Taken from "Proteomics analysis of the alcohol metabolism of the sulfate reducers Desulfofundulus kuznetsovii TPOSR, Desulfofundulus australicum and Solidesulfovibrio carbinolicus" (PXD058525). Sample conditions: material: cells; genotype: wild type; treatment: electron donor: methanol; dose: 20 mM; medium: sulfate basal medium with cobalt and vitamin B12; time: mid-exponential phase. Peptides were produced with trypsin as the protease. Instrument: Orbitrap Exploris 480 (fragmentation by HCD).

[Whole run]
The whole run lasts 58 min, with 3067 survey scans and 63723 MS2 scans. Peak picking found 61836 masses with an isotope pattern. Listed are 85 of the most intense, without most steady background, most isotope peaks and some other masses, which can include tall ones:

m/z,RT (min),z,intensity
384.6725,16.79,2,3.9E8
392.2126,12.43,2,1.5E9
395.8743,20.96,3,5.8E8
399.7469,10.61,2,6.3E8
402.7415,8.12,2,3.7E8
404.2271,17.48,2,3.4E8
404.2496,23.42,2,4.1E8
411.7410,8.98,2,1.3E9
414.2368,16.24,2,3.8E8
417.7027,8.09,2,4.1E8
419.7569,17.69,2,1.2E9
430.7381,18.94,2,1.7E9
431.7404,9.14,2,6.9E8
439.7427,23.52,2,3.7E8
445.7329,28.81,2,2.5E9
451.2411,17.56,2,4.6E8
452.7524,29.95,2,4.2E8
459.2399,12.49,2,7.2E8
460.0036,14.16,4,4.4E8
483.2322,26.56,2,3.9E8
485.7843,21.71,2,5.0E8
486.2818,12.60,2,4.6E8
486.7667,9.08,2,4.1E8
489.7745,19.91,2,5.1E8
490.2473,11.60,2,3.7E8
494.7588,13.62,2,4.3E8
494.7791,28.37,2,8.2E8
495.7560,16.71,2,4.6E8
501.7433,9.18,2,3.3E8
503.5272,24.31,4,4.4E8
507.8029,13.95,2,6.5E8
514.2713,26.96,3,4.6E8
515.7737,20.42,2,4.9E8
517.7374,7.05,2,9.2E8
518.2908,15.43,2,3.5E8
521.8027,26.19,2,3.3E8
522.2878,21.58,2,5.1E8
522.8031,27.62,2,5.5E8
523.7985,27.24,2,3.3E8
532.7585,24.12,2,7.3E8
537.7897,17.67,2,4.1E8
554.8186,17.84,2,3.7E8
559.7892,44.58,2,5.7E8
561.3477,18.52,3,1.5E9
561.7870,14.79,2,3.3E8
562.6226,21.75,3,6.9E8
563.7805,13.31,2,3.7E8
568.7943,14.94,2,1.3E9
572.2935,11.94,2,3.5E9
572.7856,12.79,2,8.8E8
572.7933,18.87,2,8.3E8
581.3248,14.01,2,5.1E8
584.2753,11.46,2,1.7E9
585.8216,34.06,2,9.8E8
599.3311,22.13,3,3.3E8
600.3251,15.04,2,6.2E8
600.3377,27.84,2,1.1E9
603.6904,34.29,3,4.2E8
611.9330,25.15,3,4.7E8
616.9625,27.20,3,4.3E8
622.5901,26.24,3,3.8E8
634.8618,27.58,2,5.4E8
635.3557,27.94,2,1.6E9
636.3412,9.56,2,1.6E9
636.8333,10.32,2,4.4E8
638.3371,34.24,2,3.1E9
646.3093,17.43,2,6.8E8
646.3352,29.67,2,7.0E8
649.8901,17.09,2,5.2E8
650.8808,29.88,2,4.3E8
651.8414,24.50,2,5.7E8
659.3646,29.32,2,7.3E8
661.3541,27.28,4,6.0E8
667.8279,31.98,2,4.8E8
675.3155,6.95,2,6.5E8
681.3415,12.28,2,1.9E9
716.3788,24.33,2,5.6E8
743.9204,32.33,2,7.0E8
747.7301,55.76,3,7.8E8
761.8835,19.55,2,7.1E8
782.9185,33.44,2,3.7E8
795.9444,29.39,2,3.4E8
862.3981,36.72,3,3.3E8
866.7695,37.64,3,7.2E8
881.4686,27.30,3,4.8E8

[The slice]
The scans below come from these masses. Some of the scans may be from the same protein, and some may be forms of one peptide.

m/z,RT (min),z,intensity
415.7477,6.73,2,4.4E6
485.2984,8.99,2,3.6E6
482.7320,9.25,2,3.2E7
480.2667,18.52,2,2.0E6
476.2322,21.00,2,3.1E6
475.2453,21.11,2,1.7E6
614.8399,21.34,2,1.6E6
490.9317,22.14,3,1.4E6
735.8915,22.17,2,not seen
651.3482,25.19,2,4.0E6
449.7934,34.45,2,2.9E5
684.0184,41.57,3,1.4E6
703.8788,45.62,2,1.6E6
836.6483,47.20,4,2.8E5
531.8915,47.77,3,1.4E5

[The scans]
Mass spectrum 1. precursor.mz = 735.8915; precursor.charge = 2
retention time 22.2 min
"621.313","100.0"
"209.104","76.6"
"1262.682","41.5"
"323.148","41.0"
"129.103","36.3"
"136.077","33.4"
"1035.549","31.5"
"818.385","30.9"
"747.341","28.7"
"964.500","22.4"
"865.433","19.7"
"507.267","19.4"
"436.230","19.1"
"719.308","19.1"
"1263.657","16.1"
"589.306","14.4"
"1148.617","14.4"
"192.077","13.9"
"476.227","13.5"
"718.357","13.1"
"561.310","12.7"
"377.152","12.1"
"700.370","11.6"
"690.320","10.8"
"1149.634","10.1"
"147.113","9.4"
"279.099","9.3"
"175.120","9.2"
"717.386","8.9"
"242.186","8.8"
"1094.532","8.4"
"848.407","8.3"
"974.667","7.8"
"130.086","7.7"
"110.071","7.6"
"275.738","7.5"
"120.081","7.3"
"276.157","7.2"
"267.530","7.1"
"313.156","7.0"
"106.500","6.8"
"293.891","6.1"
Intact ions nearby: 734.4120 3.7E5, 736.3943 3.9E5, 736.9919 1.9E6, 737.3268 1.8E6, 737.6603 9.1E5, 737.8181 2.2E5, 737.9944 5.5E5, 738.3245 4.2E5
Interpretation: AHNLAVQAATFAEK (0.99)
Peaks accounted for:
- imm. H, 110.071
- imm. F, 120.081
- y1-H2O, 129.103
- y1-NH3, 130.086
- y1, 147.113
- b2, 209.104
- y2, 276.157
- b3, 323.148
- b4, 436.230
- b5, 507.267
- b6-NH3, 589.306
- y13²⁺, 700.370
- y8-NH3, 848.407
- y8, 865.433
- y9, 964.500
- y10, 1035.549
- y11, 1148.617
- y12, 1262.682

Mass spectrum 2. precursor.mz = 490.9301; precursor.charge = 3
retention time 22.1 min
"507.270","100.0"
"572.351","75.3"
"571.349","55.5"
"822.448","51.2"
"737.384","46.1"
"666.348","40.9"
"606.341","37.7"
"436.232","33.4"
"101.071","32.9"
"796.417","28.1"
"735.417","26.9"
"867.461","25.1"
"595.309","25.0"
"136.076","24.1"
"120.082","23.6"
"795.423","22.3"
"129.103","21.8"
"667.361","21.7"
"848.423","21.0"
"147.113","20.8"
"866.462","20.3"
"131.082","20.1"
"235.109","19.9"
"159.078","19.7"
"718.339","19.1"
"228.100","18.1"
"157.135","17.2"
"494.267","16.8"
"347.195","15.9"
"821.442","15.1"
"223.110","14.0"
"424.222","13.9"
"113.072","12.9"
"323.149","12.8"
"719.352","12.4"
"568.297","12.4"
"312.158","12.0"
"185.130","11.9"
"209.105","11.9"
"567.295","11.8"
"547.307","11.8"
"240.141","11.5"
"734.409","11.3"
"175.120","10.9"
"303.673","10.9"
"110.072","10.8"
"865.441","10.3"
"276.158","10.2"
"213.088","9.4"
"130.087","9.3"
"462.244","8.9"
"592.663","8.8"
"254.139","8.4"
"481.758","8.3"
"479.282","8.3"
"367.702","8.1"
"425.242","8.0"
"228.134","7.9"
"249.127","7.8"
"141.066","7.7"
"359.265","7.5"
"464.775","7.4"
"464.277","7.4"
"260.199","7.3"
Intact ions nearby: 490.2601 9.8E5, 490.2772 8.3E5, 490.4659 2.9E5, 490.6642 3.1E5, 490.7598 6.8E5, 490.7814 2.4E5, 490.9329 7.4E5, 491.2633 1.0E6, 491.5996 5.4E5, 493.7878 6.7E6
The same neutral mass as scan 1, at another charge and at about the same time. Recurring here: scan 1's b2, b3, b4, b5, y1, y2 and y8.
Interpretation: AHNLAVQAATFAEK (0.99)
Peaks accounted for:
- imm. Q, 101.071
- imm. H, 110.072
- imm. F, 120.082
- y1-H2O, 129.103
- y1-NH3, 130.087
- y1, 147.113
- b2, 209.105
- b5²⁺, 254.139
- y2, 276.158
- b6²⁺, 303.673
- b3, 323.149
- y3, 347.195
- b7²⁺, 367.702
- y8-H2O²⁺, 424.222
- b4, 436.232
- y4, 494.267
- b5, 507.270
- y5, 595.309
- b6, 606.341
- y6, 666.348
- b7, 734.409
- y7, 737.384
- y8-NH3, 848.423
- y8, 865.441

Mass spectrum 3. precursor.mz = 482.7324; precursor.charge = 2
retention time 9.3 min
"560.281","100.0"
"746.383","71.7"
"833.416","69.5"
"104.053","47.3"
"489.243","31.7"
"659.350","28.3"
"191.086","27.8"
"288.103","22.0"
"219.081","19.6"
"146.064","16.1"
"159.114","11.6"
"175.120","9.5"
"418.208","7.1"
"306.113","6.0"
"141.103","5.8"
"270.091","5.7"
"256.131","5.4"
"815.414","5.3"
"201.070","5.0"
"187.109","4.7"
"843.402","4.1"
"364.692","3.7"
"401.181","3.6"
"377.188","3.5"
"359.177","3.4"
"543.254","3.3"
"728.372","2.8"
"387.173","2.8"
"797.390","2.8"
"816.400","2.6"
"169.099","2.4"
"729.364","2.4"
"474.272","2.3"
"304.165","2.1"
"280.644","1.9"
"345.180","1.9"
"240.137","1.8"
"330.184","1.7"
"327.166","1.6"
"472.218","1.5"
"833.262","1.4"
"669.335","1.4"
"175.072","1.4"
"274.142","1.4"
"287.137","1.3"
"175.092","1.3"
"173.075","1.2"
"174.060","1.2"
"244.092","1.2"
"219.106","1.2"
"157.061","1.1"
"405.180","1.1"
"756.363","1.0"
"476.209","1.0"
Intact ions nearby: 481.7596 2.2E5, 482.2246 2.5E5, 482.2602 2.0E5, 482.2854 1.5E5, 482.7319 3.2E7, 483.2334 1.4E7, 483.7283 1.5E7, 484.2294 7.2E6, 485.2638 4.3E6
Interpretation: MSSVAANER (0.99)
Peaks accounted for:
- imm. M, 104.053
- int(SS-H2O), 157.061
- int(SV-CO), 159.114
- int(SV-H2O), 169.099
- int(SS), 175.072
- y1, 175.120
- int(SV), 187.109
- a2, 191.086
- b2-H2O, 201.070
- b2, 219.081
- int(NE), 244.092
- int(SSV-H2O), 256.131
- int(SSV), 274.142
- y5²⁺, 280.644
- y2-NH3, 287.137
- b3-H2O, 288.103
- y2, 304.165
- b3, 306.113
- y6²⁺, 330.184
- int(SSVA), 345.180
- y7-H2O²⁺, 364.692
- a4, 377.188
- b4-H2O, 387.173
- y3-NH3, 401.181
- b4, 405.180
- y3, 418.208
- y4-NH3, 472.218
- y4, 489.243
- y5-NH3, 543.254
- y5, 560.281
- y6, 659.350
- y7-H2O, 728.372
- y7-NH3, 729.364
- y7, 746.383
- y8-H2O, 815.414
- y8, 833.416

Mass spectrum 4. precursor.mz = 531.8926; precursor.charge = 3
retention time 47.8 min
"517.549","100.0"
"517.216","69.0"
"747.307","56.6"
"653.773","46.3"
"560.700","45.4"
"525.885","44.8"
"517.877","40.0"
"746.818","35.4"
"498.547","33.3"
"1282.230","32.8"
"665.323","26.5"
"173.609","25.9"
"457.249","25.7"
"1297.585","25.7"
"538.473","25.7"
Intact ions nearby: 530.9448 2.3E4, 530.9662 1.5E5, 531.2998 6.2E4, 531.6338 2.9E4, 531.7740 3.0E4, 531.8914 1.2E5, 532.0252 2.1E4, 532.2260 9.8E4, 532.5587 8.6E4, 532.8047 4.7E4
Interpretation: no peptide assigned

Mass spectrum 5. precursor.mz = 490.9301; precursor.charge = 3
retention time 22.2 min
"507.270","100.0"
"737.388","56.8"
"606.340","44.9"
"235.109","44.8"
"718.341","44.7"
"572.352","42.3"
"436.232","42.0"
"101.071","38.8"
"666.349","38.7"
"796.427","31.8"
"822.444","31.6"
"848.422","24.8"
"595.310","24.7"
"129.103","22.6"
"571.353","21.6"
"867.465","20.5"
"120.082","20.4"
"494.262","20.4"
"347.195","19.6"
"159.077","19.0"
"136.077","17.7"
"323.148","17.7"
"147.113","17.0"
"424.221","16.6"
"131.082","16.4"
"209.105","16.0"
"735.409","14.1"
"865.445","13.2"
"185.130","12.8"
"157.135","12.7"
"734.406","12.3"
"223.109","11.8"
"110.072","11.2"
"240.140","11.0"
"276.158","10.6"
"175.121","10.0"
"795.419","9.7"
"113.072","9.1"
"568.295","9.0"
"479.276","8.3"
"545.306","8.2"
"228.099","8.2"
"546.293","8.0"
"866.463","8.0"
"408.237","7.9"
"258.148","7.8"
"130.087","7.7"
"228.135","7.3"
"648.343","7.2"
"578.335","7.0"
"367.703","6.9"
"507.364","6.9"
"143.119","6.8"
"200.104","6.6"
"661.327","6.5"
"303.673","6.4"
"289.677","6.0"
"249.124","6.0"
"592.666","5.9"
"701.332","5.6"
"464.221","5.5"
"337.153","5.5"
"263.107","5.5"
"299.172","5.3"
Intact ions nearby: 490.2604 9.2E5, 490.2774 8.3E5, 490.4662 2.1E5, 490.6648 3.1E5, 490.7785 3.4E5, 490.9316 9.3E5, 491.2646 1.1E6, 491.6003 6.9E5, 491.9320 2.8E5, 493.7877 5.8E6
The same precursor as scan 2 and at about the same time. Recurring here: scan 2's y1, y2, y3, y4, y5, y6, y7 and y8.
Interpretation: AHNLAVQAATFAEK (0.99)
Peaks accounted for:
- imm. Q, 101.071
- imm. H, 110.072
- imm. F, 120.082
- y1-H2O, 129.103
- y1-NH3, 130.087
- y1, 147.113
- int(LA-CO), 157.135
- int(LA), 185.130
- int(QA), 200.104
- b2, 209.105
- int(NL), 228.135
- int(TF), 249.124
- y2-H2O, 258.148
- y2, 276.158
- int(NLA), 299.172
- b6²⁺, 303.673
- b3, 323.148
- y3, 347.195
- b7²⁺, 367.703
- a4, 408.237
- y8-H2O²⁺, 424.221
- b4, 436.232
- a5, 479.276
- y4, 494.262
- b5, 507.270
- y5, 595.310
- b6, 606.340
- y6-H2O, 648.343
- y6, 666.349
- y7, 737.388
- y8-NH3, 848.422
- y8, 865.445

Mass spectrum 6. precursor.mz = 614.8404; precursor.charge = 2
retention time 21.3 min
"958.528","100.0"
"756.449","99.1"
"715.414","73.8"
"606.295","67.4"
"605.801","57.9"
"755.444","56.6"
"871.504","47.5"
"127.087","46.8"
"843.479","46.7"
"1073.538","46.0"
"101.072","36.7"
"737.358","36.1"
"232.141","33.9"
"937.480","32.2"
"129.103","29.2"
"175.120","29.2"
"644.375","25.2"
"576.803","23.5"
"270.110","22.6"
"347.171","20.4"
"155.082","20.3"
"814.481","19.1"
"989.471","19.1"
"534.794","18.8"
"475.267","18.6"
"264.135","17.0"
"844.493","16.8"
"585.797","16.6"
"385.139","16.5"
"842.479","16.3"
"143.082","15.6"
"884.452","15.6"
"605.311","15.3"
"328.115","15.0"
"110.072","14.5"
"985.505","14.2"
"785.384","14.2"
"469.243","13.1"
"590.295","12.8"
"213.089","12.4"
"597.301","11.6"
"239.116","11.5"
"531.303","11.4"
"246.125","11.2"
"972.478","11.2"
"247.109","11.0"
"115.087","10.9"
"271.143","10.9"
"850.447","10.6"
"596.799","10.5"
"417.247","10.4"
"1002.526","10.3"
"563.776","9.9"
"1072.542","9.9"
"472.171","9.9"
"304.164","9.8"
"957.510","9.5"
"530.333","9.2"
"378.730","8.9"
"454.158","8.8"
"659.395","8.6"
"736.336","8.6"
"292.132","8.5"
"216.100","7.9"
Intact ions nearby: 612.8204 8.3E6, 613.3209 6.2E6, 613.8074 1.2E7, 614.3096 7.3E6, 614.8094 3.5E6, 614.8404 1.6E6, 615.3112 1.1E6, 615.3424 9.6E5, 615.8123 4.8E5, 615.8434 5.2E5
Interpretation: AAQSGVALENIR (0.99)
Peaks accounted for:
- imm. Q, 101.072
- a2, 115.087
- b2, 143.082
- y1, 175.120
- b3, 271.143
- y10-H2O²⁺, 534.794
- y5, 644.375
- y6, 715.414
- y7, 814.481
- y8, 871.504
- y9, 958.528
Another precursor seems to contribute: GPDDSPQLLER (2+), giving b2 155.082, b3 270.110, y2 304.164, b4 385.139, y3 417.247, b5 472.171, y4 530.333, y6 755.444, y7 842.479, y8 957.510

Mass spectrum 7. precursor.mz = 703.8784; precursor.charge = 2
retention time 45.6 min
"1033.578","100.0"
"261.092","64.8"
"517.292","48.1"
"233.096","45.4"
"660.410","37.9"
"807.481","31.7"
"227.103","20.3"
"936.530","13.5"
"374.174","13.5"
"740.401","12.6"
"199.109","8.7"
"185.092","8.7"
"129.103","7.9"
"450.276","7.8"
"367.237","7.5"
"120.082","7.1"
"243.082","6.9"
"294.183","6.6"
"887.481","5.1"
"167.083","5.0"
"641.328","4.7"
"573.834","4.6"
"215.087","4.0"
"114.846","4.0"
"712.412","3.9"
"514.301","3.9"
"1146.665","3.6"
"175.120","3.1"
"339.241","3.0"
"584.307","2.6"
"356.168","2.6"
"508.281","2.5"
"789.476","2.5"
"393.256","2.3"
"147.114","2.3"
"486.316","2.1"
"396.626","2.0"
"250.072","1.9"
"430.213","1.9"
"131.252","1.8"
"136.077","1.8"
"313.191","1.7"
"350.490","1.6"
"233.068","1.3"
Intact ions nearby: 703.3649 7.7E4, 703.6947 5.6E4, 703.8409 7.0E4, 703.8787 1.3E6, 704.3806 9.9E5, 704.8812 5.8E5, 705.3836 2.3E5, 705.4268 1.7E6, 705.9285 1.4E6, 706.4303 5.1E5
Interpretation: EMIPEFPLGVFK (0.99)
Peaks accounted for:
- imm. F, 120.082
- y1-H2O, 129.103
- y1, 147.114
- int(PE-CO), 199.109
- int(PE), 227.103
- a2, 233.096
- b2-H2O, 243.082
- b2, 261.092
- y2, 294.183
- b3-H2O, 356.168
- int(PLGV), 367.237
- b3, 374.174
- y3, 393.256
- y4, 450.276
- y9-H2O²⁺, 508.281
- y9²⁺, 517.292
- y10²⁺, 573.834
- y6, 660.410
- y7, 807.481
- y8, 936.530
- y9, 1033.578
- y10, 1146.665

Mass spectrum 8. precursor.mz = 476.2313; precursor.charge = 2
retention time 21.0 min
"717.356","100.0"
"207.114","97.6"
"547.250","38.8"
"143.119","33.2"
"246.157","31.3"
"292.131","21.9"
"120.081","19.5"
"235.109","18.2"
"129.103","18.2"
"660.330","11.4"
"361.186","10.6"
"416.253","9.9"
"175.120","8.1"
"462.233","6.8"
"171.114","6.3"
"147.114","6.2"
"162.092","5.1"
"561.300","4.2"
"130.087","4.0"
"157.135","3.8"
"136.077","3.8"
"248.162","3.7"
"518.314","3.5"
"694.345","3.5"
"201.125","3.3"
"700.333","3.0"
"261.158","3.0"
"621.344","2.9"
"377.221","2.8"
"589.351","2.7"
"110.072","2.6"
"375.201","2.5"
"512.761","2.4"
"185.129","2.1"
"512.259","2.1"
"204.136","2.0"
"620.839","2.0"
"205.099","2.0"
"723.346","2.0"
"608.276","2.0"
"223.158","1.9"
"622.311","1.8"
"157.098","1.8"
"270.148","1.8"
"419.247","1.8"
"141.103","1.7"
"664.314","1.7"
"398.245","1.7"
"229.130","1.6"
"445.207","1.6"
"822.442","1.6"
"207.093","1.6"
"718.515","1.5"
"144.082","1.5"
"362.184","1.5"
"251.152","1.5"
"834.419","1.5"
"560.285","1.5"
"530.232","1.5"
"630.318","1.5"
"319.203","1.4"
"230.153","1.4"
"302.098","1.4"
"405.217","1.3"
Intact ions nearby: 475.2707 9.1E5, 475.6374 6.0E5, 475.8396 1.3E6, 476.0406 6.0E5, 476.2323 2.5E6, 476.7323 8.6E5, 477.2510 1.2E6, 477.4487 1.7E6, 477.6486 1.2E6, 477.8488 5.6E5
Interpretation: SFGLADDAR (0.99)
Peaks accounted for:
- imm. F, 120.081
- int(GL-CO), 143.119
- int(LA-CO), 157.135
- int(GL), 171.114
- y1, 175.120
- int(LA), 185.129
- int(FG), 205.099
- a2, 207.114
- y2-NH3, 229.130
- b2, 235.109
- y2, 246.157
- b3, 292.131
- int(ADD), 302.098
- y3, 361.186
- a4, 377.221
- b4, 405.217
- y5, 547.250
- y6, 660.330
- y7-NH3, 700.333
- y7, 717.356

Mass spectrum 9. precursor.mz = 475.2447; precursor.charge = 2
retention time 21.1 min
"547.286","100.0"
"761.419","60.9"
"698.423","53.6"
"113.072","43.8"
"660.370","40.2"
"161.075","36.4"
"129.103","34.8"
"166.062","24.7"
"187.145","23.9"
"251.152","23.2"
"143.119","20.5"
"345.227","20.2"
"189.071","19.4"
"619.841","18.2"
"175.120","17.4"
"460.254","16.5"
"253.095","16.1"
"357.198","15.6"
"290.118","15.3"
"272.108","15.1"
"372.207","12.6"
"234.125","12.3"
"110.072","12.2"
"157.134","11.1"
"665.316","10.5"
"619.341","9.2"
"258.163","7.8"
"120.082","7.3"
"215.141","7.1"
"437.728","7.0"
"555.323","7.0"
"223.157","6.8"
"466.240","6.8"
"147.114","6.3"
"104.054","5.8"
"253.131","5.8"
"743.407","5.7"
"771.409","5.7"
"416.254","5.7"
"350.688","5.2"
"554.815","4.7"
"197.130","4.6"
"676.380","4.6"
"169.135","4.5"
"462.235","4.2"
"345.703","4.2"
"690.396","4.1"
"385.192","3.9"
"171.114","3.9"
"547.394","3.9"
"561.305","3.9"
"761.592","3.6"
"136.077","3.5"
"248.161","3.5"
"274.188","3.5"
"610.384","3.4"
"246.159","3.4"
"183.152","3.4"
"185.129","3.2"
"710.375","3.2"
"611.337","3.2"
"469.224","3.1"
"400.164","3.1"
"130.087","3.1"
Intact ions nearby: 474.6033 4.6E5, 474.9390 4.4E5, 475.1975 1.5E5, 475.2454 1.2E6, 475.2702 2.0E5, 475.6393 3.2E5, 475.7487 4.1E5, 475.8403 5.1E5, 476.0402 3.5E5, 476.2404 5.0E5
Interpretation: GMTLSDAVR (0.99)
Peaks accounted for:
- imm. M, 104.054
- int(AV-CO), 143.119
- a2, 161.075
- int(AV), 171.114
- y1, 175.120
- int(TL-CO), 187.145
- b2, 189.071
- int(TL-H2O), 197.130
- int(TL), 215.141
- b3-H2O, 272.108
- y2, 274.188
- b3, 290.118
- y3, 345.227
- y7-H2O²⁺, 372.207
- b4-H2O, 385.192
- y8-H2O²⁺, 437.728
- y4, 460.254
- prec-H2O²⁺, 466.240
- y5, 547.286
- y6, 660.370
- y7-H2O, 743.407
- y7, 761.419

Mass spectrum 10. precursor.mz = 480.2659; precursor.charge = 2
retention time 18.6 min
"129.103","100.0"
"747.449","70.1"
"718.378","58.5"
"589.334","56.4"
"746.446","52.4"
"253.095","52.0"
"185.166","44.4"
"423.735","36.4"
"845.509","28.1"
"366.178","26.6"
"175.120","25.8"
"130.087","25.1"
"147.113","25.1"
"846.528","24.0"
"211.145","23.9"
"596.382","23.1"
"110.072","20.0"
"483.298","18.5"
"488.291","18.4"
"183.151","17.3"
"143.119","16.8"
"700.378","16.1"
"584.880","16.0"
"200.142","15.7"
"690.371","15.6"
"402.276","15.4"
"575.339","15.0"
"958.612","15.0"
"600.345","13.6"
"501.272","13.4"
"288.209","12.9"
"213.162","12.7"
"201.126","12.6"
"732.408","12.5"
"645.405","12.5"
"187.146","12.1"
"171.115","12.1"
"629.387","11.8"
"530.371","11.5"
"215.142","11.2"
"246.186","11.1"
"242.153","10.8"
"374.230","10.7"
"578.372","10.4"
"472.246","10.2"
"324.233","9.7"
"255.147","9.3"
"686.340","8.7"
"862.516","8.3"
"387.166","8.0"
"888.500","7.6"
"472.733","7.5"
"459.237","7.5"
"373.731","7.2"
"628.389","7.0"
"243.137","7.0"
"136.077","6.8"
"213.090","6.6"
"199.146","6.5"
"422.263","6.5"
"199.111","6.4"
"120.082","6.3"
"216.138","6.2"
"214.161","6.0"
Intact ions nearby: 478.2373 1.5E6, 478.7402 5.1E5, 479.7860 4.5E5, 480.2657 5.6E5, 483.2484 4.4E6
Interpretation: AGLETAELR (0.99)
Peaks accounted for:
- y1, 175.120
- a3, 214.161
- b3, 242.153
- y2, 288.209
- b5, 472.246
- y4, 488.291
- y5, 589.334
- y6-H2O, 700.378
- y6, 718.378
- y8, 888.500

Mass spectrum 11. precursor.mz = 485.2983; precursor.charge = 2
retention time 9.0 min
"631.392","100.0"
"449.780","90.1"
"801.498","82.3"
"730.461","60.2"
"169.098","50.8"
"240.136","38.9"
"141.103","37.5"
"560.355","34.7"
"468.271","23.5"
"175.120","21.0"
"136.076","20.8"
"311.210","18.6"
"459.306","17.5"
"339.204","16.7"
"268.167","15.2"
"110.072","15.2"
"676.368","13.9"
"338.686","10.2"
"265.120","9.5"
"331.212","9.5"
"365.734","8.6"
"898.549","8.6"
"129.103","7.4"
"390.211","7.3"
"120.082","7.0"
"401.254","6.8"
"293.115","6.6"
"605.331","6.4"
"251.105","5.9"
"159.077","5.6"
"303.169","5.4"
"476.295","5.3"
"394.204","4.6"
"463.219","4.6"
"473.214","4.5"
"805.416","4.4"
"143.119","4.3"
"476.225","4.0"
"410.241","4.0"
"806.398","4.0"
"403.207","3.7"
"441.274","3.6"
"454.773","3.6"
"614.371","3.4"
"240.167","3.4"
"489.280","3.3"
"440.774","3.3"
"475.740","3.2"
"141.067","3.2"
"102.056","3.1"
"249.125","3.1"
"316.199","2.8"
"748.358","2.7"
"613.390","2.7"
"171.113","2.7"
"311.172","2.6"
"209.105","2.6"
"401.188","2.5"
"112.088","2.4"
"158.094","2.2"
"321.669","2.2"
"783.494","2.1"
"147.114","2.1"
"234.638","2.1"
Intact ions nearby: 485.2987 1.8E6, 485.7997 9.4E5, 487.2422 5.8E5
Interpretation: APAVATGVKR (0.99)
Peaks accounted for:
- imm. R-NH3, 112.088
- int(TG-H2O), 141.067
- a2, 141.103
- int(AV-CO), 143.119
- y1-NH3, 158.094
- int(TG), 159.077
- b2, 169.098
- int(AV), 171.113
- y1, 175.120
- b3, 240.136
- int(PAV), 268.167
- a4, 311.210
- y6²⁺, 316.199
- b4, 339.204
- y7²⁺, 365.734
- y8²⁺, 401.254
- b5, 410.241
- y9-H2O²⁺, 440.774
- y9-H2O²⁺ 13C, 441.274
- y9²⁺, 449.780
- y4, 459.306
- prec-H2O²⁺, 476.295
- y5, 560.355
- y6-NH3, 614.371
- y6, 631.392
- y7, 730.461
- y8-H2O, 783.494
- y8, 801.498
- y9, 898.549

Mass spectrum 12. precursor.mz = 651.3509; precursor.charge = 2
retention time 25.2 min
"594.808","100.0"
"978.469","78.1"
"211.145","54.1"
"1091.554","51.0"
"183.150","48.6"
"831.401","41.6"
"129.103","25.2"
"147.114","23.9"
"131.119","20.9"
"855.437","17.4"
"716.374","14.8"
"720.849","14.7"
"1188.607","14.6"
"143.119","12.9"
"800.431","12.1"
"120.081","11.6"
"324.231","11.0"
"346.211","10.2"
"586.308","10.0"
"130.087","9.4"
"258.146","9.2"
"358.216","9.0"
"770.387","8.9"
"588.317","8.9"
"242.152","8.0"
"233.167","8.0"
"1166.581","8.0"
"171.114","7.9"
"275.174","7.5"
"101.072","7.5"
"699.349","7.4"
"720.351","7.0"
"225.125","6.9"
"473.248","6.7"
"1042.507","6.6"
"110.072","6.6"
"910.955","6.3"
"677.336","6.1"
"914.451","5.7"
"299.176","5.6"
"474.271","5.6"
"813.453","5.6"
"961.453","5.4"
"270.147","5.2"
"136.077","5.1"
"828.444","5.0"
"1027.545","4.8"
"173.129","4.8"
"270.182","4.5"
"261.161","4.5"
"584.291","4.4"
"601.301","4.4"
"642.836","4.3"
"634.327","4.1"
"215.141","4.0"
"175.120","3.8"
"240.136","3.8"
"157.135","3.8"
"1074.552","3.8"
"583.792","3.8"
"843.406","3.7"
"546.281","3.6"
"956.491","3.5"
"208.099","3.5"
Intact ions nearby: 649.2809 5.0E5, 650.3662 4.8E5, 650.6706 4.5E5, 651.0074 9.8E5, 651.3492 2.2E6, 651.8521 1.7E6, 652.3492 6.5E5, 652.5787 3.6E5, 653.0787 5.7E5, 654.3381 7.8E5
Interpretation: LPLFDQNQAQK (0.99)
Peaks accounted for:
- imm. Q, 101.072
- imm. F, 120.081
- y1-H2O, 129.103
- y1-NH3, 130.087
- y1, 147.114
- a2, 183.150
- b2, 211.145
- int(LF-CO), 233.167
- y2-NH3, 258.146
- int(LF), 261.161
- y2, 275.174
- b3, 324.231
- y3, 346.211
- int(PLF), 358.216
- y4, 474.271
- y9²⁺, 546.281
- y5, 588.317
- y10²⁺, 594.808
- int(PLFDQ), 601.301
- prec-NH3²⁺, 642.836
- y6-NH3, 699.349
- y6, 716.374
- y7, 831.401
- b8, 956.491
- y8-NH3, 961.453
- y8, 978.469
- y9, 1091.554
- y10, 1188.607

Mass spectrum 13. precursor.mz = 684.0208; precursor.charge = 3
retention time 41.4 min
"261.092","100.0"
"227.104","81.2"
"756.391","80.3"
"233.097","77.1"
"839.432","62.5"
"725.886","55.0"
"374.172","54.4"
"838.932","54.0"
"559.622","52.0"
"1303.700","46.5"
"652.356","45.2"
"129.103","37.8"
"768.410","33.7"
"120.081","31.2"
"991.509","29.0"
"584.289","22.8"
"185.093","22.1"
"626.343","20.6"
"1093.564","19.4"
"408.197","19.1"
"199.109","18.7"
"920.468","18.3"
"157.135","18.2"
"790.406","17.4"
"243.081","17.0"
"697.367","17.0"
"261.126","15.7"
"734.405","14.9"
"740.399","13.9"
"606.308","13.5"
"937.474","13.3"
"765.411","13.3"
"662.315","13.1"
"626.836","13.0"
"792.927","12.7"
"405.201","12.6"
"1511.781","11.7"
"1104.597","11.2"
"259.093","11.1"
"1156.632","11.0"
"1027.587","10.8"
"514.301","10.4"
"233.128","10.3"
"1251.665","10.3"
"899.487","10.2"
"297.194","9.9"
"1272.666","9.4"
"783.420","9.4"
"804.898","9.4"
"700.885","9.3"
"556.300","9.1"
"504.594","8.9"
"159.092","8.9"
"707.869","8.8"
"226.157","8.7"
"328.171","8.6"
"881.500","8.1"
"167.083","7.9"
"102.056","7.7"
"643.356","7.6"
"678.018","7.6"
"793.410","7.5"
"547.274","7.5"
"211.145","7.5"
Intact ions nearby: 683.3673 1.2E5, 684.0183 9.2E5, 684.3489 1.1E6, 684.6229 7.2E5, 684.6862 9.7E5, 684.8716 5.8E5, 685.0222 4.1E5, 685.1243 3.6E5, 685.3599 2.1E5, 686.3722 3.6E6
Relative to scan 7, the neutral mass is about 643.30 Da heavier. The peaks in common include that scan's b2 and b3. Shifted by that mass, divided by the ion's charge: that scan's y1 to 790.406 (y7 here), y2 to 937.474 (y8 here), y4 to 1093.564 (y10 here), y6 to 1303.700 (y12 here), y9²⁺ to 838.932 (y15²⁺ here).
Interpretation: EMIPEFPLGVFKDAAKEE (0.90)
Peaks accounted for:
- a1, 102.056
- imm. F, 120.081
- a2, 233.097
- b2-H2O, 243.081
- y2-H2O, 259.093
- b2, 261.092
- b3, 374.172
- y3, 405.201
- y5, 547.274
- y12-H2O²⁺, 643.356
- y12²⁺, 652.356
- y6, 662.315
- prec-H2O³⁺, 678.018
- y13²⁺, 725.886
- y7, 790.406
- y15²⁺, 838.932
- y15²⁺ 13C, 839.432
- y8, 937.474
- y10, 1093.564
- y12, 1303.700
Another precursor seems to contribute: ALPKGDWIAGTIPYFIAADKGGMVSR (4+), giving y6 606.308, y7 734.405, b7 768.410, b8 881.500, y9 920.468, y10 991.509, y11 1104.597, y12 1251.665, y14 1511.781

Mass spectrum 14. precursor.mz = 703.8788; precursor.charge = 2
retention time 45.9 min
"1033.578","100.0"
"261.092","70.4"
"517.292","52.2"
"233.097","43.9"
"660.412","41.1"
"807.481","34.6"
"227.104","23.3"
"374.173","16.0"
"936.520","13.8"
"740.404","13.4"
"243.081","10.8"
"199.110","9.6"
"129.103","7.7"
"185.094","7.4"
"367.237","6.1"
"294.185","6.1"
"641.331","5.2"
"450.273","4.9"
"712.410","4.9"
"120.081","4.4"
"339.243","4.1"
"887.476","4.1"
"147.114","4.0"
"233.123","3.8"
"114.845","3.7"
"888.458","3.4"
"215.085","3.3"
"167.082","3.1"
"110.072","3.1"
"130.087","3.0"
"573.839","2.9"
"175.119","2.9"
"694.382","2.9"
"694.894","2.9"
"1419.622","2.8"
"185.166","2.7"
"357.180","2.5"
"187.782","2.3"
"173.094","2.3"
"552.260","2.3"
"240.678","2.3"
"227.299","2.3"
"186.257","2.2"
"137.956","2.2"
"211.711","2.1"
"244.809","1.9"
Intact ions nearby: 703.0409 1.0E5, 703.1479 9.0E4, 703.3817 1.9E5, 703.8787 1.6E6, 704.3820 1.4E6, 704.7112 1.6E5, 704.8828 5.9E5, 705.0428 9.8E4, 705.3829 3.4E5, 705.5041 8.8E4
The same precursor as scan 7 and at about the same time. Shared peaks include scan 7's y2, y4, y6, y7, y8, y9, y9²⁺ and y10²⁺.
Interpretation: EMIPEFPLGVFK (0.99)
Peaks accounted for:
- imm. F, 120.081
- y1-H2O, 129.103
- y1-NH3, 130.087
- y1, 147.114
- int(PE-CO), 199.110
- int(PE), 227.104
- a2, 233.097
- b2-H2O, 243.081
- b2, 261.092
- y2, 294.185
- int(PLGV), 367.237
- b3, 374.173
- y4, 450.273
- y9²⁺, 517.292
- y10²⁺, 573.839
- int(PEFPLG), 641.331
- y6, 660.412
- y7, 807.481
- y8, 936.520
- y9, 1033.578

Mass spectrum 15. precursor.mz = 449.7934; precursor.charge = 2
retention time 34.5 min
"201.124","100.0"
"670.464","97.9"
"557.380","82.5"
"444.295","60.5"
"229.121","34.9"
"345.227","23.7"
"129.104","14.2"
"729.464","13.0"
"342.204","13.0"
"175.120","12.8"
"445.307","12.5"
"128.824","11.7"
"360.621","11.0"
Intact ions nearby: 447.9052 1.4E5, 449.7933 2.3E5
Interpretation: DILLVGLR (0.99)
Peaks accounted for:
- y1, 175.120
- a2, 201.124
- b2, 229.121
- b3, 342.204
- y3, 345.227
- y4, 444.295
- y5, 557.380
- y6, 670.464

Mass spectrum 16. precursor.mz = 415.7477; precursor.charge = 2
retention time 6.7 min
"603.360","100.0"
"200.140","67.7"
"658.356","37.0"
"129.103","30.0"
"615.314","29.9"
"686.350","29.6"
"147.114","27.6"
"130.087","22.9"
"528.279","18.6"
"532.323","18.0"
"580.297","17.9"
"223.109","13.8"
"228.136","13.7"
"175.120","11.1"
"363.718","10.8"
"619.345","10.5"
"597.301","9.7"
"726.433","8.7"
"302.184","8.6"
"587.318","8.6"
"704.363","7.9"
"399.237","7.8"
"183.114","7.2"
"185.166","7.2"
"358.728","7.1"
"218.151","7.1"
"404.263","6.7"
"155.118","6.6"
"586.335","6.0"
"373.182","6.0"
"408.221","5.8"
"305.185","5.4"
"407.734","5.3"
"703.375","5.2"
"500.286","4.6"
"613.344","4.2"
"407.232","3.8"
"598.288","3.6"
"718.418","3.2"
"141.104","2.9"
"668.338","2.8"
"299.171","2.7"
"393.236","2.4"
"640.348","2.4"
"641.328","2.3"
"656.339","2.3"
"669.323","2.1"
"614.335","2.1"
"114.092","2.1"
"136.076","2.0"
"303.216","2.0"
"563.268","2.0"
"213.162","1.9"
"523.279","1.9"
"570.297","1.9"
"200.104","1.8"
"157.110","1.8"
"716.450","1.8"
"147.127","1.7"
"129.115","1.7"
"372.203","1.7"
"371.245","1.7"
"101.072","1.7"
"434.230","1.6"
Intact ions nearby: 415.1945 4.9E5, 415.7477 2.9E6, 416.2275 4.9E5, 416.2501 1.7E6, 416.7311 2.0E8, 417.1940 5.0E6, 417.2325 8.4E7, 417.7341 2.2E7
Interpretation: NIAQTKR (0.95)
Peaks accounted for:
- imm. Q, 101.072
- imm. R, 129.115
- y1-H2O, 157.110
- y1, 175.120
- int(AQ), 200.104
- a2, 200.140
- b2, 228.136
- b3, 299.171
- y5²⁺, 302.184
- y2, 303.216
- y6²⁺, 358.728
- y3, 404.263
- prec-NH3²⁺, 407.232
- a5, 500.286
- b5, 528.279
- y4, 532.323
- y5-NH3, 586.335
- y5, 603.360
- y6, 716.450

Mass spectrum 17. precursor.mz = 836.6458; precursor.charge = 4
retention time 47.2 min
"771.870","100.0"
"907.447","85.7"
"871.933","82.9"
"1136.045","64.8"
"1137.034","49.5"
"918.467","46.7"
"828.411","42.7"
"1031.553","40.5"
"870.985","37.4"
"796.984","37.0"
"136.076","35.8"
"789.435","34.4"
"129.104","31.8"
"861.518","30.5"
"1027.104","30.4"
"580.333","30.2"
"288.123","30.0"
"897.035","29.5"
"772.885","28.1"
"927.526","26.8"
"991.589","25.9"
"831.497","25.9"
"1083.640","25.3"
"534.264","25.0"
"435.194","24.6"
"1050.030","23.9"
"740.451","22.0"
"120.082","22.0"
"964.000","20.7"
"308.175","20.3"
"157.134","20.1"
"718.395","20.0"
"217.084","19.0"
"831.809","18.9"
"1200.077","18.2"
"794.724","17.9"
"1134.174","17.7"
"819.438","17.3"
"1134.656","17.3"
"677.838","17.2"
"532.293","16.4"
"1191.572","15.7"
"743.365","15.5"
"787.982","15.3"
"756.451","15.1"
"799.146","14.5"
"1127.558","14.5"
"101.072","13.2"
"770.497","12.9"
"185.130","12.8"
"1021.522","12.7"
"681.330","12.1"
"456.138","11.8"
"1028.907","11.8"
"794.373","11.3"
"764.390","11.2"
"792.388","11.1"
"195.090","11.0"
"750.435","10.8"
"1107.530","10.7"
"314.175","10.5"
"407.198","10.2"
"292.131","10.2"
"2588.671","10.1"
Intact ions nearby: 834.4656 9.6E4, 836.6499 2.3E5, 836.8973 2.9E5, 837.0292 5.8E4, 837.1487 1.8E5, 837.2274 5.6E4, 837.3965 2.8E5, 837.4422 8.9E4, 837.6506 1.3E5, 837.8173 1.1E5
Interpretation: TDAFVFTYQGDGDLASIGMAEIMHAANRGER (0.99)
Peaks accounted for:
- imm. Q, 101.072
- imm. F, 120.082
- imm. Y, 136.076
- int(LA-CO), 157.134
- int(LA), 185.130
- b2, 217.084
- b3, 288.123
- int(YQ), 292.131
- int(AEI), 314.175
- a4, 407.198
- b4, 435.194
- b5, 534.264
- y12²⁺, 677.838
- b6, 681.330
- y13²⁺, 743.365
- y14²⁺, 771.870
- y15²⁺, 828.411
- y16²⁺, 871.933
- y17²⁺, 907.447
- y18²⁺, 964.000
- y19²⁺, 1021.522
- y20²⁺, 1050.030
- y21²⁺, 1107.530
- y22²⁺, 1136.045
- y23-NH3²⁺, 1191.572
- y23²⁺, 1200.077

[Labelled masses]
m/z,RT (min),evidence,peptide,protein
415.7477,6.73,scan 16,NIAQTKR,2-oxoglutarate oxidoreductase (A0A4P6HTL9)
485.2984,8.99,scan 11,APAVATGVKR,2-oxoglutarate oxidoreductase (A0A4P6HTL9)
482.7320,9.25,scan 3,MSSVAANER,2-oxoglutarate oxidoreductase (A0A4P6HTL9)
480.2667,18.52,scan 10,AGLETAELR,TolC family protein (A0A4P6HMP2)
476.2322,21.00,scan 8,SFGLADDAR,TolC family protein (A0A4P6HMP2)
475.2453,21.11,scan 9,GMTLSDAVR,TolC family protein (A0A4P6HMP2)
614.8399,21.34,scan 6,AAQSGVALENIR,TolC family protein (A0A4P6HMP2)
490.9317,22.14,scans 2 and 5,AHNLAVQAATFAEK,TolC family protein (A0A4P6HMP2)
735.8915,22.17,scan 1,AHNLAVQAATFAEK,TolC family protein (A0A4P6HMP2)
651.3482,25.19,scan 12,LPLFDQNQAQK,TolC family protein (A0A4P6HMP2)
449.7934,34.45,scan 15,DILLVGLR,TolC family protein (A0A4P6HMP2)
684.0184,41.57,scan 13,EMIPEFPLGVFKDAAKEE,2-oxoglutarate oxidoreductase (A0A4P6HTL9)
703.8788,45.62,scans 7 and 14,EMIPEFPLGVFK,2-oxoglutarate oxidoreductase (A0A4P6HTL9)
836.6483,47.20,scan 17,TDAFVFTYQGDGDLASIGMAEIMHAANRGER,2-oxoglutarate oxidoreductase (A0A4P6HTL9)
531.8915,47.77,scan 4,no label,-

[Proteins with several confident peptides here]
- Scans 1, 2, 5, 6, 8, 9, 10, 12 and 15: 7 peptides of TolC family protein (C3Y92_03615, A0A4P6HMP2, Solidesulfovibrio carbinolicus). These scans cover residues 64-72, 151-158, 202-210, 221-229, 276-301 and 330-340 of its 450 residues.
- Scans 3, 7, 11, 13, 14, 16 and 17: 6 peptides of 2-oxoglutarate oxidoreductase (C3Y92_16770, A0A4P6HTL9, Solidesulfovibrio carbinolicus). These scans cover residues 74-83, 86-116, 185-191, 221-229 and 233-250 of its 250 residues.